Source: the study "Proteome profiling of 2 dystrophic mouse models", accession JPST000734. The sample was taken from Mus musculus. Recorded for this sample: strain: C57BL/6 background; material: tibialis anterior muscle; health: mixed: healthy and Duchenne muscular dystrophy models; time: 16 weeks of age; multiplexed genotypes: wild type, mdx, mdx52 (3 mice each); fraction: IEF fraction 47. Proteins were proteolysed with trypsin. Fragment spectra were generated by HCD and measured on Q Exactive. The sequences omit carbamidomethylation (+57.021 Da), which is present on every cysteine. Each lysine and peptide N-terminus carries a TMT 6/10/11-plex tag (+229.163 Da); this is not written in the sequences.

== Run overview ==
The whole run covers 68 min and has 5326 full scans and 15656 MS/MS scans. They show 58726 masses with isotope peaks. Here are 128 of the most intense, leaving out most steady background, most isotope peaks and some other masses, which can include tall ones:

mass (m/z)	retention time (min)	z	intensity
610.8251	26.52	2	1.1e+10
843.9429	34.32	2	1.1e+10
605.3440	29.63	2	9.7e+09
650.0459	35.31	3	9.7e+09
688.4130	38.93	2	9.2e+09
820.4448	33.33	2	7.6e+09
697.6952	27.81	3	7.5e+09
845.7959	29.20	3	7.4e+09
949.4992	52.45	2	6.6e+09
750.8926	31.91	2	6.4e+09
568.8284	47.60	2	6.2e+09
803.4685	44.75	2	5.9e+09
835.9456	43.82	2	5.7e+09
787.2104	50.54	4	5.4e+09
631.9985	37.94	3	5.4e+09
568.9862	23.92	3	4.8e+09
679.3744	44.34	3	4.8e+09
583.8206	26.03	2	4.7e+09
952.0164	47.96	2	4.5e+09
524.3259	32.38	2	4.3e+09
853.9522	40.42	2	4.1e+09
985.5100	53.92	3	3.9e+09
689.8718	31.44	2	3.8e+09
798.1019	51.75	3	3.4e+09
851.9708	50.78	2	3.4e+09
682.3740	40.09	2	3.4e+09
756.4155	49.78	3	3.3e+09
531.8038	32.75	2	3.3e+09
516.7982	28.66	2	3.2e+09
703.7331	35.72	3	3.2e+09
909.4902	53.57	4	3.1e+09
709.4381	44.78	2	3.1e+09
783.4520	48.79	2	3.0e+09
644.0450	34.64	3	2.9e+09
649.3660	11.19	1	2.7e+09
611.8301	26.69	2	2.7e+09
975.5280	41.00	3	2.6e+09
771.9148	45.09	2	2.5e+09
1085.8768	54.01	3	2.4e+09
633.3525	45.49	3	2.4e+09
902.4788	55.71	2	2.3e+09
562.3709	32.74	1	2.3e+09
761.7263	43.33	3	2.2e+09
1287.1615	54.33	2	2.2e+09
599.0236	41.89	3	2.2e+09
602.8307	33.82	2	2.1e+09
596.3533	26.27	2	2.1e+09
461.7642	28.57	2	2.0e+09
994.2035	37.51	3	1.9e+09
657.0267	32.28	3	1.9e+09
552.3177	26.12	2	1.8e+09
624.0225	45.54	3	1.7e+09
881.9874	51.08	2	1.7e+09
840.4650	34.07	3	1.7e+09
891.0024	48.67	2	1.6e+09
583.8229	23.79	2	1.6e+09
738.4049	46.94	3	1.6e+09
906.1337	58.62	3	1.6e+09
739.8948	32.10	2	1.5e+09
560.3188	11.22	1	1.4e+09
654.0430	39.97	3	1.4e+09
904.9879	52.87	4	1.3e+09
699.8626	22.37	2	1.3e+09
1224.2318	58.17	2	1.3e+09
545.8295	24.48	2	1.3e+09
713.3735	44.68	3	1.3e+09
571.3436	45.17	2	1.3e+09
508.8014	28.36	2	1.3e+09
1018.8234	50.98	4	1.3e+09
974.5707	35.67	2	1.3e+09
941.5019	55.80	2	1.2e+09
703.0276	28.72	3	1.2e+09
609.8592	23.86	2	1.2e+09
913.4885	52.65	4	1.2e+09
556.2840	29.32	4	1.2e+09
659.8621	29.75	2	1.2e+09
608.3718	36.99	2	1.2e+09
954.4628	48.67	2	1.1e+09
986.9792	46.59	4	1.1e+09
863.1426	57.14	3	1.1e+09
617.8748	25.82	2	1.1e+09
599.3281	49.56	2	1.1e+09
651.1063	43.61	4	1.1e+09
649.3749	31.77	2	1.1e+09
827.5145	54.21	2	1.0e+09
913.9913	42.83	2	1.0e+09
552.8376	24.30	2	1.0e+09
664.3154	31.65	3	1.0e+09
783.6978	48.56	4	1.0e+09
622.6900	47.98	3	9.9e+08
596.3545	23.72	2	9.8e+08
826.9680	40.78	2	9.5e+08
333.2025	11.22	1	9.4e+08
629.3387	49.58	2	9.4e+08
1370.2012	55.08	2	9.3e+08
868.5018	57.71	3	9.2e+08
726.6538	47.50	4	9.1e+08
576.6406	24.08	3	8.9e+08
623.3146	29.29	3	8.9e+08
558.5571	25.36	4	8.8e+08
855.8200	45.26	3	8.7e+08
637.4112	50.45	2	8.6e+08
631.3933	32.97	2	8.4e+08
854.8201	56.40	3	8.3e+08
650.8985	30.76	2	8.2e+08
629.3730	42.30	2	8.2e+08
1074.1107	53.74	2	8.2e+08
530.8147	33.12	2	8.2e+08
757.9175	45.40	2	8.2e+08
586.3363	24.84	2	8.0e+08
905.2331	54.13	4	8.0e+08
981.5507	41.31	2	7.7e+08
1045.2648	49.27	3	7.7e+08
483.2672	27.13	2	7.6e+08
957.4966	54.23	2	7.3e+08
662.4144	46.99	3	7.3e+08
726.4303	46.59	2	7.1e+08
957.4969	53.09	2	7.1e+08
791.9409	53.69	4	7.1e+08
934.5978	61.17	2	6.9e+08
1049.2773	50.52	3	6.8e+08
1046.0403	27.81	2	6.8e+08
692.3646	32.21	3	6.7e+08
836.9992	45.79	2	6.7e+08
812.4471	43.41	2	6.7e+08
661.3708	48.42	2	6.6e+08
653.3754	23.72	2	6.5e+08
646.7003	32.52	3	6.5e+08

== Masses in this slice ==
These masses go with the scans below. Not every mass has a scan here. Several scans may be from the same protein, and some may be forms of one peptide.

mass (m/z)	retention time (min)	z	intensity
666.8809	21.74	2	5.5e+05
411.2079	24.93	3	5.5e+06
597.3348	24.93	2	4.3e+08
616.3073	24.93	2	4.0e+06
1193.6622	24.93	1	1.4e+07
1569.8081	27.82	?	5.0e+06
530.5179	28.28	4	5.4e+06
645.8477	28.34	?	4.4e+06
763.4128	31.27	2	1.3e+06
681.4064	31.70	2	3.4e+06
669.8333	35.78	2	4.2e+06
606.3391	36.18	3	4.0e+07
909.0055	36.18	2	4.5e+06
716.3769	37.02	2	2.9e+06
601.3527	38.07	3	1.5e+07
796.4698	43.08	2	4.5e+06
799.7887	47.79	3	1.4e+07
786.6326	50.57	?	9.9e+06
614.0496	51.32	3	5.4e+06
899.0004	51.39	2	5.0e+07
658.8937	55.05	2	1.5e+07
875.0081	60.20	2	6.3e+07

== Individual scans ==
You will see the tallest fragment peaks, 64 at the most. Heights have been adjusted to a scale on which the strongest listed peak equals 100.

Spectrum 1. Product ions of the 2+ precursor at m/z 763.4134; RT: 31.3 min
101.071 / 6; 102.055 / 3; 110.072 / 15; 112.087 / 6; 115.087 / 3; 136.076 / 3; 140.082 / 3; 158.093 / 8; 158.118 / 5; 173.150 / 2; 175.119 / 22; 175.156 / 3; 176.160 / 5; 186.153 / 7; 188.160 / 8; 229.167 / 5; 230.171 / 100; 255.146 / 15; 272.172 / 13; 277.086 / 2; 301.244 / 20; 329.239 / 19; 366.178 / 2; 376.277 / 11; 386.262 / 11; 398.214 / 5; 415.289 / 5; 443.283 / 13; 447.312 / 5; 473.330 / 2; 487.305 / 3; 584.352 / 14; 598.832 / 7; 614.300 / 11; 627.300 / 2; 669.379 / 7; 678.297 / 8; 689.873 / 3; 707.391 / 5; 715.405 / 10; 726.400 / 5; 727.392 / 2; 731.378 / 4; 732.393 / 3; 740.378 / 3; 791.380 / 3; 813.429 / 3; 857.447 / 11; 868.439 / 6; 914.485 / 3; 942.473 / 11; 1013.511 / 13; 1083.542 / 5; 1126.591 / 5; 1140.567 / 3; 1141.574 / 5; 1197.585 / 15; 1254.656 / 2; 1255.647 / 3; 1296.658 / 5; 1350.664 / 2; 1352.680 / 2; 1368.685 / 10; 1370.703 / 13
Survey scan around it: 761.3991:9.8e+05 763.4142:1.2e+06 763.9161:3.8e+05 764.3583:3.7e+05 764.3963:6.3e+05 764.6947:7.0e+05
Peak labels: 175.119 [y1] | 272.172 [y2] | 584.352 [y5] | 857.447 [y8] | 1083.542 [y10] | 1140.567 [y11] | 1197.585 [y12] | 329.239 [b1] | 386.262 [b2] | 443.283 [b3] | 669.379 [b5] | 726.400 [b6] | 813.429 [b7] | 942.473 [b8] | 1013.511 [b9] | 1126.591 [b10] | 1254.656 [b11] | 158.093 [y1-NH3] | 255.146 [y2-NH3] | 301.244 [a1] | 415.289 [a3] | 914.485 [a8] | 101.071 [Q immonium] | 102.055 [E immonium] | 112.087 [R-NH3 immonium] | 230.171 [cleaved tag]
Interpretation: VGGPEGSEALQPR (secure, 99%)

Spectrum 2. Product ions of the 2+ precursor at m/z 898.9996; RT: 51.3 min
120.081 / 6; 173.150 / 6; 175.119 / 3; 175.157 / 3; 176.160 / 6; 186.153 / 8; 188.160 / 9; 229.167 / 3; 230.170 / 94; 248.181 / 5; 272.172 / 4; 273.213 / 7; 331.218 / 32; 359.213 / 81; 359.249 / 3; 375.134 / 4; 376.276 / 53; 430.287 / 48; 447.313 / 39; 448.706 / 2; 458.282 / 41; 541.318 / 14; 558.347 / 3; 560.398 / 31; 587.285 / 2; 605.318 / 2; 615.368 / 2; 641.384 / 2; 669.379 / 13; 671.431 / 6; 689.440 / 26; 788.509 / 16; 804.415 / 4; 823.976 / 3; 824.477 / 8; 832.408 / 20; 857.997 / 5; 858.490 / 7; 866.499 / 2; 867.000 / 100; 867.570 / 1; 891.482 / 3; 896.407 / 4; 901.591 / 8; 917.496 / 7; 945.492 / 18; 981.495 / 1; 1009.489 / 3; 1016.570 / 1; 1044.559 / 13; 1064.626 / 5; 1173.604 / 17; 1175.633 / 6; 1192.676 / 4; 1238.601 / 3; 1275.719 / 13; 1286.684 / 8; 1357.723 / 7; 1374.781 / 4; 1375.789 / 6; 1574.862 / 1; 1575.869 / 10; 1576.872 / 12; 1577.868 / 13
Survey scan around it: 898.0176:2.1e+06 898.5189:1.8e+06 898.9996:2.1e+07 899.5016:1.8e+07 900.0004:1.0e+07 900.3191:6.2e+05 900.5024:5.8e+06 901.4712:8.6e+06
Peak labels: 376.276 [y1] | 447.313 [y2] | 560.398 [y3] | 689.440 [y4] | 788.509 [y5] | 901.591 [y6] | 1064.626 [y7] | 1192.676 [y8] | 359.213 [b1] | 458.282 [b2] | 605.318 [b3] | 896.407 [b5] | 1009.489 [b6] | 359.249 [y1-NH3] | 671.431 [y4-H2O] | 1275.719 [y9-CH4SO] | 1374.781 [y10-CH4SO] | 541.318 [b3-CH4SO] | 669.379 [b4-CH4SO] | 832.408 [b5-CH4SO] | 945.492 [b6-CH4SO] | 1044.559 [b7-CH4SO] | 1173.604 [b8-CH4SO] | 1286.684 [b9-CH4SO] | 1357.723 [b10-CH4SO] | 331.218 [a1] | 430.287 [a2] | 981.495 [a6] | 867.000 [precursor-CH4SO++] | 230.170 [cleaved tag] | 1375.789 [y10-CH4SO isotope]
Interpretation: EVM[+15.9949]QM[+31.9898]LVELAK (probable, 90%)

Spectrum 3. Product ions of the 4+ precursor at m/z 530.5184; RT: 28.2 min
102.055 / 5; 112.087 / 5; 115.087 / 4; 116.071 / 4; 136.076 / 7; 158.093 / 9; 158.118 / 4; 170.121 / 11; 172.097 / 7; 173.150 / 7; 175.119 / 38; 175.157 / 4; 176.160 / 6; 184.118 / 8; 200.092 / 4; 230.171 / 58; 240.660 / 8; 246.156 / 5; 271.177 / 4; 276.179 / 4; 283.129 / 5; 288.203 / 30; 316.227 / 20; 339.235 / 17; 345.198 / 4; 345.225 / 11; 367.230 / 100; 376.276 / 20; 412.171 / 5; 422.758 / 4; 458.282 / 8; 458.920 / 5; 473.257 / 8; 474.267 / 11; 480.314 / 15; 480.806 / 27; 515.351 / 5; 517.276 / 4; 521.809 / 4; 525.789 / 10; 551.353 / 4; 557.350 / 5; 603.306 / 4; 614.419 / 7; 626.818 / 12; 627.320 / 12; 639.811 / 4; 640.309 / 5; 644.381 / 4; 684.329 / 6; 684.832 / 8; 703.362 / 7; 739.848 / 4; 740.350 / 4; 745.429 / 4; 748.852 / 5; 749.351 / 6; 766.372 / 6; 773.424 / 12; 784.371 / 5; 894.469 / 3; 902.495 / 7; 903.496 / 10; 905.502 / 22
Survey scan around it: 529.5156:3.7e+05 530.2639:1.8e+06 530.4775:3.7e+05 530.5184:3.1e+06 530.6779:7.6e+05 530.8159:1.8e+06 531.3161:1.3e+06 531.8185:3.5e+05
Peak labels: 175.119 [y1] | 345.225 [y3] | 474.267 [y4] | 603.306 [y5] | 367.230 [b1] | 184.118 [b1++] | 158.093 [y1-NH3] | 339.235 [a1] | 102.055 [E immonium] | 112.087 [R-NH3 immonium] | 230.171 [cleaved tag]
Interpretation: HSMNPFCEIAVEEAVR as its M+1 isotope (uncertain, 40%)

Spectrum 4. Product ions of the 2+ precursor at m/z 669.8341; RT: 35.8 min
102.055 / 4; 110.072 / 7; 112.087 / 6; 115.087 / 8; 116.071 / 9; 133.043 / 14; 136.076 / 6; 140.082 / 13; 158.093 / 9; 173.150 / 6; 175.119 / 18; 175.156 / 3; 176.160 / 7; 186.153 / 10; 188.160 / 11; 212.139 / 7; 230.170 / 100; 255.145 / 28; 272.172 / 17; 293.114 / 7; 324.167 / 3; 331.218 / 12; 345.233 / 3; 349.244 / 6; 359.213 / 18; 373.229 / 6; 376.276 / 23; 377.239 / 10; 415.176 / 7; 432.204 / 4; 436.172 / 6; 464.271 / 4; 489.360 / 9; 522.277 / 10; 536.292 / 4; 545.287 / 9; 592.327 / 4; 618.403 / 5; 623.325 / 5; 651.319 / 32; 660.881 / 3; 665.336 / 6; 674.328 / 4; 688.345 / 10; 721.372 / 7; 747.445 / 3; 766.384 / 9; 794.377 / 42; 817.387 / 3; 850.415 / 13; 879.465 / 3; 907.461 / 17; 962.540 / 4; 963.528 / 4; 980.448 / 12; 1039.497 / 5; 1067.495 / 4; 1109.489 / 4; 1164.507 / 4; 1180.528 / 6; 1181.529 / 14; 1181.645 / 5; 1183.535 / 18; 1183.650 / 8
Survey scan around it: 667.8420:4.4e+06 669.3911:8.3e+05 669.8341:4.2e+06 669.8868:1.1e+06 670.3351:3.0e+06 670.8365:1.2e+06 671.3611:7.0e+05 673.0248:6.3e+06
Peak labels: 175.119 [y1] | 272.172 [y2] | 432.204 [y3] | 545.287 [y4] | 688.345 [y5] | 817.387 [y6] | 980.448 [y7] | 359.213 [b1] | 522.277 [b2] | 651.319 [b3] | 794.377 [b4] | 907.461 [b5] | 1067.495 [b6] | 158.093 [y1-NH3] | 255.145 [y2-NH3] | 415.176 [y3-NH3] | 331.218 [a1] | 623.325 [a3] | 766.384 [a4] | 879.465 [a5] | 1039.497 [a6] | 436.172 [internal YEE[+14.0157]] | 102.055 [E immonium] | 112.087 [R-NH3 immonium] | 133.043 [C(cam) immonium] | 136.076 [Y immonium] | 230.170 [cleaved tag]
Interpretation: EYEE[+14.0157]LCPR (favoured, 75%) or EYE[+14.0157]ELCPR (outside chance, 15%)
The fragments leave the site open.

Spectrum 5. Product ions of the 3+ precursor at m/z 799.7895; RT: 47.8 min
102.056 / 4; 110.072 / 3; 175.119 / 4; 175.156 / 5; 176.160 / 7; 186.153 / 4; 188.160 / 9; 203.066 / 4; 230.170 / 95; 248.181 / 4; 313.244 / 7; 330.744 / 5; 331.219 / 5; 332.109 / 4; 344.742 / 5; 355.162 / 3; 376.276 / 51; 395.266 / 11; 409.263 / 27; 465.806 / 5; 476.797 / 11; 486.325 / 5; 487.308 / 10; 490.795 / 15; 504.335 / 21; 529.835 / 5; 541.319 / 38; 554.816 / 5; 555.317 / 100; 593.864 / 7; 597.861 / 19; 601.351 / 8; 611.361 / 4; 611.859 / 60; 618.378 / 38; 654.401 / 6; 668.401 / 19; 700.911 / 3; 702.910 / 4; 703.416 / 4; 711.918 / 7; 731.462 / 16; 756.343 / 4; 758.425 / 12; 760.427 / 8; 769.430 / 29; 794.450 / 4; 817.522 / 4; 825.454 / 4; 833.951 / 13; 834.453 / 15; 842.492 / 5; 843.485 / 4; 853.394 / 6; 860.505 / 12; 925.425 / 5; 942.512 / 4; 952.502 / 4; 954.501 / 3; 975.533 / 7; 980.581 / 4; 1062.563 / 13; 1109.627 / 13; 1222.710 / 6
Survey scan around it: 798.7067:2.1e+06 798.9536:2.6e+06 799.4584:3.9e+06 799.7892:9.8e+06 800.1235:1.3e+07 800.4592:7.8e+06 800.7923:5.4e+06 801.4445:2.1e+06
Peak labels: 376.276 [y1] | 504.335 [y2] | 618.378 [y3] | 731.462 [y4] | 860.505 [y5] | 975.533 [y6] | 1062.563 [y7] | 331.219 [b1] | 344.742 [b2++] | 817.522 [b3] | 409.263 [b3++] | 980.581 [b4] | 490.795 [b4++] | 1109.627 [b5] | 555.317 [b5++] | 1222.710 [b6] | 611.859 [b6++] | 668.401 [b7++] | 711.918 [b8++] | 769.430 [b9++] | 833.951 [b10++] | 486.325 [y2-H2O] | 487.308 [y2-NH3] | 601.351 [y3-NH3] | 842.492 [y5-H2O] | 843.485 [y5-NH3] | 702.910 [b8-H2O++] | 760.427 [b9-H2O++] | 203.066 [internal SD] | 332.109 [internal SDE] | 102.056 [E immonium] | 230.170 [cleaved tag] | 703.416 [b8-H2O++ isotope] | 834.453 [b10++ isotope]
Interpretation: TKEYELLSDELNQK (secure, 99%)

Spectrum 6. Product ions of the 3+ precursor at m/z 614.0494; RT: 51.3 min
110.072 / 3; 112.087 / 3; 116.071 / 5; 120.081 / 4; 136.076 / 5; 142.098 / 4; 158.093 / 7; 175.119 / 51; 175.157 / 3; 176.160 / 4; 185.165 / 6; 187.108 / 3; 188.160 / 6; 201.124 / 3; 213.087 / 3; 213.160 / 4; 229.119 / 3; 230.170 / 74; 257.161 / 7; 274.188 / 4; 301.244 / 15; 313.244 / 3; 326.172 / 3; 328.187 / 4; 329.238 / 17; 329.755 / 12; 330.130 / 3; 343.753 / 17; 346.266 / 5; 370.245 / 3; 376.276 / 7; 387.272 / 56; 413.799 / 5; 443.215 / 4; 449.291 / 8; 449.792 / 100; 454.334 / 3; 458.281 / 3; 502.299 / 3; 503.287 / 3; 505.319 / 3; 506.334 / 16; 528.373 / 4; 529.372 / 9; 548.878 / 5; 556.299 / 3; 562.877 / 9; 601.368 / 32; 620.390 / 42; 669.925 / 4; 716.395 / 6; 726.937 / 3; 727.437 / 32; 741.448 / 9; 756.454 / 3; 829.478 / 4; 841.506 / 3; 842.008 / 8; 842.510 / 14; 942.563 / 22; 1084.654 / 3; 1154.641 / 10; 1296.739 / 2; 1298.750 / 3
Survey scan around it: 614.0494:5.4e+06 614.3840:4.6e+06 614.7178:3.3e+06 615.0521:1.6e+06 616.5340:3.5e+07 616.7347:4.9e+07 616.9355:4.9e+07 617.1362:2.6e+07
Peak labels: 175.119 [y1] | 274.188 [y2] | 387.272 [y3] | 502.299 [y4] | 601.368 [y5] | 716.395 [y6] | 829.478 [y7] | 942.563 [y8] | 1154.641 [y10] | 756.454 [y11++] | 329.238 [b1] | 343.753 [b2++] | 449.792 [b4++] | 506.334 [b5++] | 562.877 [b6++] | 620.390 [b7++] | 669.925 [b8++] | 727.437 [b9++] | 158.093 [y1-NH3] | 257.161 [y2-NH3] | 370.245 [y3-NH3] | 301.244 [a1] | 185.165 [internal LV-CO] | 201.124 [internal DL-CO] | 213.087 [internal PD] | 213.160 [internal LV] | 229.119 [internal DL] | 326.172 [internal PDL] | 328.187 [internal IDV] | 330.130 [internal DVD] | 443.215 [internal IDVD] | 112.087 [R-NH3 immonium] | 230.170 [cleaved tag]
Interpretation: VKPDLIDVDLVR (secure, 99%)

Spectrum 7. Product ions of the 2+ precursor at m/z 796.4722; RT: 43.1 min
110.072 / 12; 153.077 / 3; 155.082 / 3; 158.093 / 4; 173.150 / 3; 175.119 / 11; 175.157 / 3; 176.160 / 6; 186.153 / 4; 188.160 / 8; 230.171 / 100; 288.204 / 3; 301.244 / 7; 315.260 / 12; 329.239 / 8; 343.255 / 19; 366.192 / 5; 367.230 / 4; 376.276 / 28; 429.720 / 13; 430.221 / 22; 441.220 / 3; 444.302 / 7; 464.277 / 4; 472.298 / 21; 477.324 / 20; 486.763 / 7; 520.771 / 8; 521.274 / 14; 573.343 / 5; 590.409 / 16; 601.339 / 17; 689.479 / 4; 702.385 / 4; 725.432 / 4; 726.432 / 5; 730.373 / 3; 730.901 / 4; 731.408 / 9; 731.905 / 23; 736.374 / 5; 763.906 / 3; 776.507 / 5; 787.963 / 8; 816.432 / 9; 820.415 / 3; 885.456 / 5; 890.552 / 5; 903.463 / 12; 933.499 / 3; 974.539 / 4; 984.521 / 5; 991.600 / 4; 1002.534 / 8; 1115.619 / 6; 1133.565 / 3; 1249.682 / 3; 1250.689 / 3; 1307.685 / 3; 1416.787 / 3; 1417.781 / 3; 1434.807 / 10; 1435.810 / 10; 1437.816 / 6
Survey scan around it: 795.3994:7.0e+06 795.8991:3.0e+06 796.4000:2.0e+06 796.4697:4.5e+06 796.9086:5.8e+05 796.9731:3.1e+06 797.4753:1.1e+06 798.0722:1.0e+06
Peak labels: 376.276 [y1] | 477.324 [y2] | 590.409 [y3] | 689.479 [y4] | 776.507 [y5] | 890.552 [y6] | 991.600 [y7] | 1249.682 [y9] | 343.255 [b1] | 472.298 [b2] | 601.339 [b3] | 702.385 [b4] | 816.432 [b5] | 903.463 [b6] | 1002.534 [b7] | 1115.619 [b8] | 885.456 [b6-H2O] | 984.521 [b7-H2O] | 315.260 [a1] | 444.302 [a2] | 573.343 [a3] | 974.539 [a7] | 787.963 [precursor-NH3++] | 230.171 [cleaved tag] | 1250.689 [y9 isotope]
Interpretation: LEETNSVLTK (secure, 99%)

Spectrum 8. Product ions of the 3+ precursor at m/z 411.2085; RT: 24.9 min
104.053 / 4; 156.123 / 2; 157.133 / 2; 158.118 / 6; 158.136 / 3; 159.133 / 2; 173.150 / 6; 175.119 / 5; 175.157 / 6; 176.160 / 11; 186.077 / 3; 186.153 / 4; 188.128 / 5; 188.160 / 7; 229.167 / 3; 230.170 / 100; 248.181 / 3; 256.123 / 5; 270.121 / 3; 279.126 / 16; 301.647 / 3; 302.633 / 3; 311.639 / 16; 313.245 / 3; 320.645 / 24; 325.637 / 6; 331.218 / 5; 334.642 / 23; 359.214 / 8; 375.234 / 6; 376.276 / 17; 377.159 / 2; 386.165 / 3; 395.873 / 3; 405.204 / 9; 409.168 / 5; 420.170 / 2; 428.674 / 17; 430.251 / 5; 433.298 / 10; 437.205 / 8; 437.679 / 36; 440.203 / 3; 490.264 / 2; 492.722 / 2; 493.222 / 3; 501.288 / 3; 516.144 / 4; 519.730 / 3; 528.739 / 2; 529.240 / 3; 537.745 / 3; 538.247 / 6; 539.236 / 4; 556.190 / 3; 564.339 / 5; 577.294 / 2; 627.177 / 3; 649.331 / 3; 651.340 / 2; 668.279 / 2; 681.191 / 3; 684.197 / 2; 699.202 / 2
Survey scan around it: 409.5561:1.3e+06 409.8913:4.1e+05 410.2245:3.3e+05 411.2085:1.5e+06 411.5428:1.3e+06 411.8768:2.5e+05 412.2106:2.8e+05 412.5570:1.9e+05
Peak labels: 376.276 [y1] | 433.298 [y2] | 564.339 [y3] | 437.205 [y6++] | 359.214 [b1] | 430.251 [b2] | 501.288 [b3] | 668.279 [b4] | 331.218 [a1] | 405.204 [precursor-H2O+++] | 104.053 [M immonium] | 230.170 [cleaved tag]
Interpretation: EAAEMGK, carrying a calcium ion in place of two protons (+37.947 Da) at an undetermined site (probable, 90%)

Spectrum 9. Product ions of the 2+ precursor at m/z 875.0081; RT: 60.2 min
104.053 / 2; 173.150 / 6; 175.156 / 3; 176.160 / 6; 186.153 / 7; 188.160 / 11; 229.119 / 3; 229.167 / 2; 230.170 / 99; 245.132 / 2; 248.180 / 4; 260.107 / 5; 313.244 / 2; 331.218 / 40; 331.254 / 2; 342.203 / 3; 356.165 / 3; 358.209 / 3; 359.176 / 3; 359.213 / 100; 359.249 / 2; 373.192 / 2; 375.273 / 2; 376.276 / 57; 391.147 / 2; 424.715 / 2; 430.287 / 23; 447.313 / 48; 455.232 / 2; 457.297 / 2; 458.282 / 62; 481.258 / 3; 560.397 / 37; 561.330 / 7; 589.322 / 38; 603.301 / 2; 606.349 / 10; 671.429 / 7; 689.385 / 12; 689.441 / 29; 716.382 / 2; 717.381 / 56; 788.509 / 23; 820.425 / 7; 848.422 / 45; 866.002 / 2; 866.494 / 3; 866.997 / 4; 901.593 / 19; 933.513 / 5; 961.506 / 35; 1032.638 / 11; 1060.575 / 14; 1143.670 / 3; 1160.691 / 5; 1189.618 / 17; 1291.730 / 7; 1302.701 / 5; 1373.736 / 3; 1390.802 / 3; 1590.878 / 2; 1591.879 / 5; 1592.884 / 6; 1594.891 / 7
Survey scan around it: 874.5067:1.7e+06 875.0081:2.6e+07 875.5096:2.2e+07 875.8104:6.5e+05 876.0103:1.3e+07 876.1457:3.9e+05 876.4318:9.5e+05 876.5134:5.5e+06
Relative to scan 2, this peptide measures about 47.98 Da lighter. The peaks in common include that scan's b1, b2, y1, y2, y3, y4, y5 and y6. Shifted by that mass: that scan's b5 to 848.422, b6 to 961.506.
Peak labels: 376.276 [y1] | 447.313 [y2] | 560.397 [y3] | 689.441 [y4] | 788.509 [y5] | 901.593 [y6] | 1032.638 [y7] | 1160.691 [y8] | 1291.730 [y9] | 1390.802 [y10] | 359.213 [b1] | 458.282 [b2] | 589.322 [b3] | 717.381 [b4] | 848.422 [b5] | 961.506 [b6] | 1060.575 [b7] | 1189.618 [b8] | 1302.701 [b9] | 1373.736 [b10] | 359.249 [y1-NH3] | 671.429 [y4-H2O] | 1143.670 [y8-NH3] | 331.218 [a1] | 430.287 [a2] | 561.330 [a3] | 689.385 [a4] | 820.425 [a5] | 933.513 [a6] | 866.002 [precursor-H2O++] | 866.494 [precursor-NH3++] | 229.119 [internal VE] | 245.132 [internal ML] | 260.107 [internal MQ] | 342.203 [internal LVE] | 359.176 [internal VMQ] | 373.192 [internal QML] | 391.147 [internal MQM] | 104.053 [M immonium] | 230.170 [cleaved tag] | 866.997 [precursor-NH3++ isotope]
Interpretation: EVMQMLVELAK (secure, 99%)

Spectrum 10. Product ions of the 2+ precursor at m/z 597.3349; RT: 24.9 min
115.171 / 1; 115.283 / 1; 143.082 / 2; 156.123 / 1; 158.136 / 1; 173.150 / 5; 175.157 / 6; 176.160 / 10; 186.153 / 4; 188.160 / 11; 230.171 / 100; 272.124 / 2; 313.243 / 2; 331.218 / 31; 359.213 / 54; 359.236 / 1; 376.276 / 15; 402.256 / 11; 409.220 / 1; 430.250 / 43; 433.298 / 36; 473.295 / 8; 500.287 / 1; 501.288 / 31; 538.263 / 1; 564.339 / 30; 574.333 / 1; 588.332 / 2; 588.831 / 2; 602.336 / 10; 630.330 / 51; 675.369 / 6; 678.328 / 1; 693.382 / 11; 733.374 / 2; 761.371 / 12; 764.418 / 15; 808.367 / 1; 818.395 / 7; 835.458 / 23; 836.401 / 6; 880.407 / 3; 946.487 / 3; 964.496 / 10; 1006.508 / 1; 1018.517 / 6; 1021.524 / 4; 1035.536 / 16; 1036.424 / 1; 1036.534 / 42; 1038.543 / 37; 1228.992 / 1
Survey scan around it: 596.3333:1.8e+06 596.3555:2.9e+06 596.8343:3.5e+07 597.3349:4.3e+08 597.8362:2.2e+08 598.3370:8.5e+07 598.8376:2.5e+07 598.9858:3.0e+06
Relative to scan 8, the neutral mass is about 37.95 Da lighter. The peaks in common include scan 8's b1, b2, b3, y1, y2 and y3. Moved by the same mass: scan 8's b4 to 630.330.
Peak labels: 376.276 [y1] | 433.298 [y2] | 564.339 [y3] | 693.382 [y4] | 764.418 [y5] | 835.458 [y6] | 359.213 [b1] | 430.250 [b2] | 501.288 [b3] | 630.330 [b4] | 761.371 [b5] | 818.395 [b6] | 675.369 [y4-H2O] | 331.218 [a1] | 402.256 [a2] | 473.295 [a3] | 602.336 [a4] | 733.374 [a5] | 588.332 [precursor-H2O++] | 143.082 [internal AA] | 272.124 [internal AAE] | 230.171 [cleaved tag] | 588.831 [precursor-H2O++ isotope]
Interpretation: EAAEMGK (secure, 99%)

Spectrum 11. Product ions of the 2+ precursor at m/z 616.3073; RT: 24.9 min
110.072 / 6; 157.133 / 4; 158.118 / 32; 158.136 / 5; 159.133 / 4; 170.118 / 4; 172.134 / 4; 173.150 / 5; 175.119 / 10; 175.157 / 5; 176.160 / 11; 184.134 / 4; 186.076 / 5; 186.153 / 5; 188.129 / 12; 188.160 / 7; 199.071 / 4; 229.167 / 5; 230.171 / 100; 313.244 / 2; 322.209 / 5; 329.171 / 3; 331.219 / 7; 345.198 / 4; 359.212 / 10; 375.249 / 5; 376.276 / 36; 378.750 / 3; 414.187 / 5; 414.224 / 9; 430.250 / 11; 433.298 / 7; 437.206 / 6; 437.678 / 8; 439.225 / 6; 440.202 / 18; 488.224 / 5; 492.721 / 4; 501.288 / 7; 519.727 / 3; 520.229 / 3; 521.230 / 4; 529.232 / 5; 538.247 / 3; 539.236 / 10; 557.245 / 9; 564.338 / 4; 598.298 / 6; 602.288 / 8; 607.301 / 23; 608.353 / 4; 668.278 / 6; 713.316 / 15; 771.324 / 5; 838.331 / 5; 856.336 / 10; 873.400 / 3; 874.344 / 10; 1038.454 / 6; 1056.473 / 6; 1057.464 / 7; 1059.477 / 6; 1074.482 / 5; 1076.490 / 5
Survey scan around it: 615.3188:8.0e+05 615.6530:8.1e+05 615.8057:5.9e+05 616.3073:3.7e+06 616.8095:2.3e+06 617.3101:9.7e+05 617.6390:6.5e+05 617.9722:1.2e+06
Same neutral mass as scan 8, in a different charge state and at about the same time. Recurring here: that scan's b1, b2, b3, b4, y1, y2, y3 and y6++.
Peak labels: 376.276 [y1] | 433.298 [y2] | 564.338 [y3] | 873.400 [y6] | 437.206 [y6++] | 359.212 [b1] | 430.250 [b2] | 501.288 [b3] | 668.278 [b4] | 856.336 [b6] | 713.316 [y4-H2O] | 838.331 [b6-H2O] | 331.219 [a1] | 607.301 [precursor-H2O++] | 230.171 [cleaved tag]
Interpretation: EAAEMGK + a calcium ion in place of two protons (+37.947 Da) (site open) (probable, 90%)

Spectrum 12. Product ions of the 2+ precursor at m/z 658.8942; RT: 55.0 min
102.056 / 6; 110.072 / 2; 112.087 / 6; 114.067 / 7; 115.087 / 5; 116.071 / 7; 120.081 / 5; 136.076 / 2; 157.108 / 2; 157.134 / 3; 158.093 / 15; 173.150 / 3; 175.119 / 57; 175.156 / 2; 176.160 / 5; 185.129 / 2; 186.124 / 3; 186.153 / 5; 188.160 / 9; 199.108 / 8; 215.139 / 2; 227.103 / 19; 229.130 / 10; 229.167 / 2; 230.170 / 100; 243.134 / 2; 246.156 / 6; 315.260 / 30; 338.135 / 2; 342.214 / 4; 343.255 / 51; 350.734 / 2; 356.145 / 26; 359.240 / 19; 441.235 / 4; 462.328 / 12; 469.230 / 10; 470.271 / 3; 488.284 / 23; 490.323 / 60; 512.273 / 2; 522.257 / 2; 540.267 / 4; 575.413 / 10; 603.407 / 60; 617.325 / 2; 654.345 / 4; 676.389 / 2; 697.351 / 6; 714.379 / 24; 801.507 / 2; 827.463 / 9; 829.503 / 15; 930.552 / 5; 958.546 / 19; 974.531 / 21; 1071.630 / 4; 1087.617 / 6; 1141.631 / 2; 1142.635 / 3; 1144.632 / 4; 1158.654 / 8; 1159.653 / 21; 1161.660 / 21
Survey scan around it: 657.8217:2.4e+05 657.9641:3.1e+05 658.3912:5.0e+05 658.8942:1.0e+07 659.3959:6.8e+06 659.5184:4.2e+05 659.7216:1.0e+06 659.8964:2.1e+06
Peak labels: 175.119 [y1] | 246.156 [y2] | 359.240 [y3] | 488.284 [y4] | 617.325 [y5] | 714.379 [y6] | 827.463 [y7] | 974.531 [y8] | 343.255 [b1] | 490.323 [b2] | 603.407 [b3] | 829.503 [b5] | 958.546 [b6] | 1071.630 [b7] | 157.108 [y1-H2O] | 158.093 [y1-NH3] | 229.130 [y2-NH3] | 342.214 [y3-NH3] | 470.271 [y4-H2O] | 697.351 [y6-NH3] | 315.260 [a1] | 462.328 [a2] | 575.413 [a3] | 801.507 [a5] | 930.552 [a6] | 157.134 [internal LA-CO] | 185.129 [internal LA] | 199.108 [internal PE-CO] | 215.139 [internal EL-CO] | 227.103 [internal PE] | 243.134 [internal EL] | 338.135 [internal PEE-H2O] | 356.145 [internal PEE] | 469.230 [internal LPEE] | 540.267 [internal PEELA] | 102.056 [E immonium] | 112.087 [R-NH3 immonium] | 120.081 [F immonium] | 230.170 [cleaved tag]
Interpretation: LFLPEELAR (secure, 99%)

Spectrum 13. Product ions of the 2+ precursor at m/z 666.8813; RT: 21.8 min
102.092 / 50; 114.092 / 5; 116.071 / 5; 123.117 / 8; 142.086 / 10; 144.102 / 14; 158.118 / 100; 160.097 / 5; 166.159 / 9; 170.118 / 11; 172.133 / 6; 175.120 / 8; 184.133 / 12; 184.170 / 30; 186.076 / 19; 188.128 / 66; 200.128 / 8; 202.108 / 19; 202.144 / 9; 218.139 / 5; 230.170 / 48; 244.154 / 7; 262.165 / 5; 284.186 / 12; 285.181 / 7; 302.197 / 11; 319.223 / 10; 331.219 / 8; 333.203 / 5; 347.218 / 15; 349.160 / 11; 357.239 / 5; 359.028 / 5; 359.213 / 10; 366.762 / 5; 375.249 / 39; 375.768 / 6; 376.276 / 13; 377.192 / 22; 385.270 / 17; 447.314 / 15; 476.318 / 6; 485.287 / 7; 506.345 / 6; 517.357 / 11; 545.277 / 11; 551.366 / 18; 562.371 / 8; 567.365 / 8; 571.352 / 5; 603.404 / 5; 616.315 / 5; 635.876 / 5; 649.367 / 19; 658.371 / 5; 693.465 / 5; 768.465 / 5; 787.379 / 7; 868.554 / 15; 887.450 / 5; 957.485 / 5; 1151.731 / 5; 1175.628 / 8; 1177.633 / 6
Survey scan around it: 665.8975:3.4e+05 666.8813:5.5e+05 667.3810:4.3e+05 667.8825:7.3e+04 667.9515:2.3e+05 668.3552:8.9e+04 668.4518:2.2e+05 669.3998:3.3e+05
Peak labels: 376.276 [y1] | 447.314 [y2] | 603.404 [y4] | 359.213 [b1] | 545.277 [b3] | 616.315 [b4] | 787.379 [b6] | 957.485 [b8] | 331.219 [a1] | 658.371 [precursor-NH3++] | 230.170 [cleaved tag]
Interpretation: EGEANGVAK (probable, 90%)

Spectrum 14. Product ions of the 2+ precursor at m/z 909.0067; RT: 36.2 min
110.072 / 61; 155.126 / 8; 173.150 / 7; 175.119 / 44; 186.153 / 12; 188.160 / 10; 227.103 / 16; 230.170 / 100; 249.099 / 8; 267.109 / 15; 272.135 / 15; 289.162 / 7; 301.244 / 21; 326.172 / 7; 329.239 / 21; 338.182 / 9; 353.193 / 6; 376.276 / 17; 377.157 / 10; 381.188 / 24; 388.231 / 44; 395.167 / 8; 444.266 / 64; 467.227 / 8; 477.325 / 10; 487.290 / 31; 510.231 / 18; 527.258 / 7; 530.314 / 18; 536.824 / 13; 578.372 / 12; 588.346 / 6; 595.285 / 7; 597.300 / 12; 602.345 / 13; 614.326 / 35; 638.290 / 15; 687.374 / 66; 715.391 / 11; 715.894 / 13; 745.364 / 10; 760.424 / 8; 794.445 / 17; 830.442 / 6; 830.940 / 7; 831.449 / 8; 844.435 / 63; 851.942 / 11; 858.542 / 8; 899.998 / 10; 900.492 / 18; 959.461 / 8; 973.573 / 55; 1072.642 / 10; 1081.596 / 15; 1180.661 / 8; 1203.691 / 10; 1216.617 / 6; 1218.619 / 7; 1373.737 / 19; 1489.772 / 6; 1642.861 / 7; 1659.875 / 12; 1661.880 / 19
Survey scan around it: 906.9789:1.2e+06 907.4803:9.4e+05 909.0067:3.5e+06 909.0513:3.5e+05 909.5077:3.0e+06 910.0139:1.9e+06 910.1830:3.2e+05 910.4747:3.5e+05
Peak labels: 175.119 [y1] | 289.162 [y2] | 388.231 [y3] | 614.326 [y5] | 745.364 [y6] | 844.435 [y7] | 959.461 [y8] | 1373.737 [y10] | 687.374 [y10++] | 329.239 [b1] | 444.266 [b2] | 858.542 [b4] | 973.573 [b5] | 1072.642 [b6] | 536.824 [b6++] | 1203.691 [b7] | 602.345 [b7++] | 715.391 [b9++] | 272.135 [y2-NH3] | 597.300 [y5-NH3] | 301.244 [a1] | 899.998 [precursor-H2O++] | 900.492 [precursor-NH3++] | 227.103 [internal PE] | 326.172 [internal PEV] | 530.314 [internal DGK] | 230.170 [cleaved tag] | 715.894 [b9++ isotope]
Interpretation: VDGKDVMPEVNR (secure, 99%)

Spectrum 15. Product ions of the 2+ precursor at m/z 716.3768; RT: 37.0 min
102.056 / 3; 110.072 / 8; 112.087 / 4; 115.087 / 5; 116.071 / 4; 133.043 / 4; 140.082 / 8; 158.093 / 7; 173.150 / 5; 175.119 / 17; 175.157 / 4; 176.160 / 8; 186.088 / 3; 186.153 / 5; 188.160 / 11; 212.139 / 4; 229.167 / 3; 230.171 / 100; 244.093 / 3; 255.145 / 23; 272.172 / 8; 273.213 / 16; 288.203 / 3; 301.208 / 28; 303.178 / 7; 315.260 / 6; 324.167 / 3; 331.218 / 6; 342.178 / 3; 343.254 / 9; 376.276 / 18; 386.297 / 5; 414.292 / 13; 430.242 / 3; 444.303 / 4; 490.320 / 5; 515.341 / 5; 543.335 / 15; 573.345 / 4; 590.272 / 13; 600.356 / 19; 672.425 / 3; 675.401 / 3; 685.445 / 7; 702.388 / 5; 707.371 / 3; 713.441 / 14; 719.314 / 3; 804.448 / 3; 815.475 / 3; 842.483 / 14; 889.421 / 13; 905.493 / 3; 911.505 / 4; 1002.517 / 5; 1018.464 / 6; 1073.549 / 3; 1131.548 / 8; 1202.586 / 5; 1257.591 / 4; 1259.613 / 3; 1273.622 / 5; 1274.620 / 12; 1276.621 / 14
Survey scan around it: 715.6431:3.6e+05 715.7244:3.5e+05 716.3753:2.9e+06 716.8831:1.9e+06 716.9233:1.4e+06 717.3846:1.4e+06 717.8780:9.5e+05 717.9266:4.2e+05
Peak labels: 175.119 [y1] | 272.172 [y2] | 430.242 [y4] | 590.272 [y5] | 719.314 [y6] | 889.421 [y8] | 1018.464 [y9] | 1131.548 [y10] | 301.208 [b1] | 414.292 [b2] | 543.335 [b3] | 600.356 [b4] | 713.441 [b5] | 842.483 [b6] | 1002.517 [b7] | 1073.549 [b8] | 158.093 [y1-NH3] | 255.145 [y2-NH3] | 342.178 [y3-NH3] | 273.213 [a1] | 386.297 [a2] | 515.341 [a3] | 685.445 [a5] | 707.371 [precursor-H2O++] | 102.056 [E immonium] | 112.087 [R-NH3 immonium] | 133.043 [C(cam) immonium] | 230.171 [cleaved tag]
Interpretation: ALEGIECASPR (secure, 99%)

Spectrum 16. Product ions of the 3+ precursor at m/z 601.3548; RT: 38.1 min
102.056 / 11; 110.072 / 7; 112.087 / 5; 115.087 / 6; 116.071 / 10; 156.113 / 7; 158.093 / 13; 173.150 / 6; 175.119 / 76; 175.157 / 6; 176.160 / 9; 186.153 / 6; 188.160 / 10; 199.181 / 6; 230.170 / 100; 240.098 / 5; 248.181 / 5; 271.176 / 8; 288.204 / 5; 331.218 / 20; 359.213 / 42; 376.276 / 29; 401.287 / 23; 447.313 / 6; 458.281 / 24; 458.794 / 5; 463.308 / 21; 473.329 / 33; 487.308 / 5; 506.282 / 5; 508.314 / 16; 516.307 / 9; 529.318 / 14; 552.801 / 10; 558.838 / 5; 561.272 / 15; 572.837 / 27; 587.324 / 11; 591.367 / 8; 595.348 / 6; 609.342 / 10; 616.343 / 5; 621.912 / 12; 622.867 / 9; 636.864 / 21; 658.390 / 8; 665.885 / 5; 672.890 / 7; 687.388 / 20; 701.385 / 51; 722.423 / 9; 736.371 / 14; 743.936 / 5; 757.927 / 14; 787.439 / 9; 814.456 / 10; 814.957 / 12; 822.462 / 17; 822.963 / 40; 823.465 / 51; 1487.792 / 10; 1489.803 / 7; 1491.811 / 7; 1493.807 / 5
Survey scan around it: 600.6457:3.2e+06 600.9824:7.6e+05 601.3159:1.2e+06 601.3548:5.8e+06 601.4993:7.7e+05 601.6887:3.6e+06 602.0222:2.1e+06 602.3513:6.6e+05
Peak labels: 175.119 [y1] | 288.204 [y2] | 401.287 [y3] | 658.390 [y5] | 787.439 [y6] | 672.890 [y9++] | 722.423 [y10++] | 359.213 [b1] | 458.281 [b2] | 529.318 [b3] | 508.314 [b5++] | 572.837 [b6++] | 636.864 [b7++] | 701.385 [b8++] | 757.927 [b9++] | 158.093 [y1-NH3] | 271.176 [y2-NH3] | 331.218 [a1] | 595.348 [precursor-H2O+++] | 487.308 [internal EK] | 687.388 [internal AEKE] | 102.056 [E immonium] | 112.087 [R-NH3 immonium] | 230.170 [cleaved tag]
Interpretation: EVAEKEQELLR (secure, 99%)

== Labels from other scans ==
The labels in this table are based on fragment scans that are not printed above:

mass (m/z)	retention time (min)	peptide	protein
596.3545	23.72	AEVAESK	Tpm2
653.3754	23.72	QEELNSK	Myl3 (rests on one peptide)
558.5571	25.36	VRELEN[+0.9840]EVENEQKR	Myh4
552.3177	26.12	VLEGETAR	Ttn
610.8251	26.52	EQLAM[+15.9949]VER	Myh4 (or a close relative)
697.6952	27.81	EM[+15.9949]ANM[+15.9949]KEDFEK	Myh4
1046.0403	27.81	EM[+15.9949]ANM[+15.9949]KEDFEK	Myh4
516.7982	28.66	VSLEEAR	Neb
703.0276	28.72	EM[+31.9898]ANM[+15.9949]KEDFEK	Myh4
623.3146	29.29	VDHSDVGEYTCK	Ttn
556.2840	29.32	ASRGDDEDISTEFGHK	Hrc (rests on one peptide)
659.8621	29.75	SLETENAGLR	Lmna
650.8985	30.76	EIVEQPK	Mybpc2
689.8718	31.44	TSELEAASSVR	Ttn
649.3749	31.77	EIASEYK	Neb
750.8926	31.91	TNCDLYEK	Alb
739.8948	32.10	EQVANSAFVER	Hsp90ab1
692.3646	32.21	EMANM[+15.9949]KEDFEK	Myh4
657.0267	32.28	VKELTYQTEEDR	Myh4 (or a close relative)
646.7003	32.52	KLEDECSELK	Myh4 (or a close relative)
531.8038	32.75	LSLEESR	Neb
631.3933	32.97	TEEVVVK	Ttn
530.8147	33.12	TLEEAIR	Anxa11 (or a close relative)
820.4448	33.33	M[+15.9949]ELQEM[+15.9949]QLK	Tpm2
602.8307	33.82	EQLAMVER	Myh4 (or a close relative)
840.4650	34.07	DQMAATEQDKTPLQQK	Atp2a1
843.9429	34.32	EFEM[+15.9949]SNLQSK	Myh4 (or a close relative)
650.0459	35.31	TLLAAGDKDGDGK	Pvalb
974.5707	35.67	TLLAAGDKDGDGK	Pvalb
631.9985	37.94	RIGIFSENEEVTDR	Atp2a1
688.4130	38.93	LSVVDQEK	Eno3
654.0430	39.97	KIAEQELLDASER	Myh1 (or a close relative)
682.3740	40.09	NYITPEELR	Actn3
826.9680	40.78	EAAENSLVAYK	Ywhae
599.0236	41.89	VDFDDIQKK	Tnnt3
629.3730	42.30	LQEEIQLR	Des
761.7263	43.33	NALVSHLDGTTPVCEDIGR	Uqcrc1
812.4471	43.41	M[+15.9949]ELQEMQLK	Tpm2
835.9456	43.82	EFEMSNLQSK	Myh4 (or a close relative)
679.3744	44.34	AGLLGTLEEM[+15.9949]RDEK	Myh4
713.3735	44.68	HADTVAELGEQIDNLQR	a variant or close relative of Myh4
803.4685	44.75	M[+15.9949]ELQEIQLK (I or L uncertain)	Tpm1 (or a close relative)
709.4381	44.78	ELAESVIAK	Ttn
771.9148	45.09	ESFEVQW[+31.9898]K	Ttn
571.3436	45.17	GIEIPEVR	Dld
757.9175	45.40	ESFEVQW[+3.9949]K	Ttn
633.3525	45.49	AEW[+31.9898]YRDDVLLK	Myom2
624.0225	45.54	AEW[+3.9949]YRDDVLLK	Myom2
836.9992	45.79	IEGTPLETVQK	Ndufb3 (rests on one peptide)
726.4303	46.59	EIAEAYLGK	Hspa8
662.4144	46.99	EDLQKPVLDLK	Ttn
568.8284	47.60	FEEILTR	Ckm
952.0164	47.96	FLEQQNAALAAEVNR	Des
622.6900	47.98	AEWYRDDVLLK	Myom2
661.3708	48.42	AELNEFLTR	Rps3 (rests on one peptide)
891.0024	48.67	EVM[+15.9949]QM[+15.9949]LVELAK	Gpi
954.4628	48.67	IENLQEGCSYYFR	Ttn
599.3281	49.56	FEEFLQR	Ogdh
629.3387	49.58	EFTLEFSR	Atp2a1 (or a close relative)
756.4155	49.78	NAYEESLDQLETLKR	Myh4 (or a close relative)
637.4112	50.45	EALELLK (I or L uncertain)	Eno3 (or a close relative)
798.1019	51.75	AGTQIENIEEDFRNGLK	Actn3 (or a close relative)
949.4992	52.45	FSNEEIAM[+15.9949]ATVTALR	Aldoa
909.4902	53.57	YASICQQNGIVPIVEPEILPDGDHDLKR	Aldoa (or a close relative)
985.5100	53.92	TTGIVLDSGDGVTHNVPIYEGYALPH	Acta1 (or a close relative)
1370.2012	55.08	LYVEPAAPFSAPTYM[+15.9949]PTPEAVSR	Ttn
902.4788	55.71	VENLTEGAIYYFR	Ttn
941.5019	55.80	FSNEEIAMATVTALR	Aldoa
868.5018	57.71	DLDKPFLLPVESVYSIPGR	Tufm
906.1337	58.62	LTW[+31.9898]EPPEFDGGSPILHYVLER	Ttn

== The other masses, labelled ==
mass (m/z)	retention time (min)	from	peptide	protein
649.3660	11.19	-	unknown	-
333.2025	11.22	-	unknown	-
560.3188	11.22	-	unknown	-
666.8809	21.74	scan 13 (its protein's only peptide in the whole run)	EGEANGVAK	Stat1 (rests on one peptide)
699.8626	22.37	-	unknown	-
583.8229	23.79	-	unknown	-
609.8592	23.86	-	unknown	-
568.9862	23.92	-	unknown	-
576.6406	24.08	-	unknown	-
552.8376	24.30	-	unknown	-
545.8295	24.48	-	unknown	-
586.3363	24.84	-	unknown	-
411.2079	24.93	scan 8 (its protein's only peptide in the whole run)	EAAEMGK + a calcium ion in place of two protons (+37.947 Da) (site open)	Eef1a2 (or a close relative) (rests on one peptide)
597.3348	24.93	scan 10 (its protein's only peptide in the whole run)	EAAEMGK	Eef1a2 (or a close relative) (rests on one peptide)
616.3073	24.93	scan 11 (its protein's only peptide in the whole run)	EAAEMGK with a calcium ion in place of two protons (+37.947 Da) (unlocalised)	Eef1a2 (or a close relative) (rests on one peptide)
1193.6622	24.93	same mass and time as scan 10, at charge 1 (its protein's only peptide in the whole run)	EAAEMGK	Eef1a2 (or a close relative) (rests on one peptide)
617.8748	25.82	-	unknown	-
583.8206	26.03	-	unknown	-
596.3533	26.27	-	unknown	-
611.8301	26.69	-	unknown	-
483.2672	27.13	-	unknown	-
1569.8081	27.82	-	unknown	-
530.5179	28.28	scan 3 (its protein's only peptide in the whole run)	HSMNPFCEIAVEEAVR as its M+1 isotope (only a guess)	Etfb, if the peptide is right (rests on one peptide)
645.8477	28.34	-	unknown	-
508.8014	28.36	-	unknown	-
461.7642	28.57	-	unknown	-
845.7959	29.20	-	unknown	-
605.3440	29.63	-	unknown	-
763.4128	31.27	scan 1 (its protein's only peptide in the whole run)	VGGPEGSEALQPR	Nol3 (rests on one peptide)
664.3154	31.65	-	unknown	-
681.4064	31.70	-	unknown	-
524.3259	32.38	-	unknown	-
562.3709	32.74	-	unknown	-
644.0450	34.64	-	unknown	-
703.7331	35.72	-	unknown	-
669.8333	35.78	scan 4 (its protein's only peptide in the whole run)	EYEE[+14.0157]LCPR (site uncertain)	Fbn1 (rests on one peptide)
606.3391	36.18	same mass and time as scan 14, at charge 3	VDGKDVMPEVNR	Gpi
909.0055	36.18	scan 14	VDGKDVMPEVNR	Gpi
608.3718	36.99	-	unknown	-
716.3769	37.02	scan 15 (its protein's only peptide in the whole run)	ALEGIECASPR	Tm2d2 (rests on one peptide)
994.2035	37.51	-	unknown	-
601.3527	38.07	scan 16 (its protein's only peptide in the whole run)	EVAEKEQELLR	Gbp9 (rests on one peptide)
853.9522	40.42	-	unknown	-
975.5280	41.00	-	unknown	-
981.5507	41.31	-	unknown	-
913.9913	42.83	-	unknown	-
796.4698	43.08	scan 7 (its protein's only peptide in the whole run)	LEETNSVLTK	Rock1 (rests on one peptide)
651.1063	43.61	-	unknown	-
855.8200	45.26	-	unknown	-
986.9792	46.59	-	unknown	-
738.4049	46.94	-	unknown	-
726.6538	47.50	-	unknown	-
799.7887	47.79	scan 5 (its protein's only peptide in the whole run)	TKEYELLSDELNQK	Kif5b (rests on one peptide)
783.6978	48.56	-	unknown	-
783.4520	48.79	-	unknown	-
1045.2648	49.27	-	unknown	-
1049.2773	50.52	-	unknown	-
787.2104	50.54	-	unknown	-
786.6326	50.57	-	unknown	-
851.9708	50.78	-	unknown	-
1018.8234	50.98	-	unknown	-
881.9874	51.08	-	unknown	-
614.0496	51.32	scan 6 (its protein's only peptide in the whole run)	VKPDLIDVDLVR	Phtf2 (rests on one peptide)
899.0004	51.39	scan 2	EVM[+15.9949]QM[+31.9898]LVELAK	Gpi
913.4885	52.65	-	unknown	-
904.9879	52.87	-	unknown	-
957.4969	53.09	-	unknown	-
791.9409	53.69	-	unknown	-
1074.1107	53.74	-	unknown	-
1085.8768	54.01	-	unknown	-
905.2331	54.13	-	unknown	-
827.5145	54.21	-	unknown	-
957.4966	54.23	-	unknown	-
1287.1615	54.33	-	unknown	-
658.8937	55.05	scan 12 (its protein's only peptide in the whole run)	LFLPEELAR	Cyb5d2 (rests on one peptide)
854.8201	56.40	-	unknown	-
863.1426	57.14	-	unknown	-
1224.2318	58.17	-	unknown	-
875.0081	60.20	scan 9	EVMQMLVELAK	Gpi
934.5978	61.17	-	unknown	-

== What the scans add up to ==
- Scans 2, 9 and 14: 2 peptides of Glucose-6-phosphate isomerase (Gpi, P06745). These scans cover residues 63-73 and 113-124 of its 558 residues.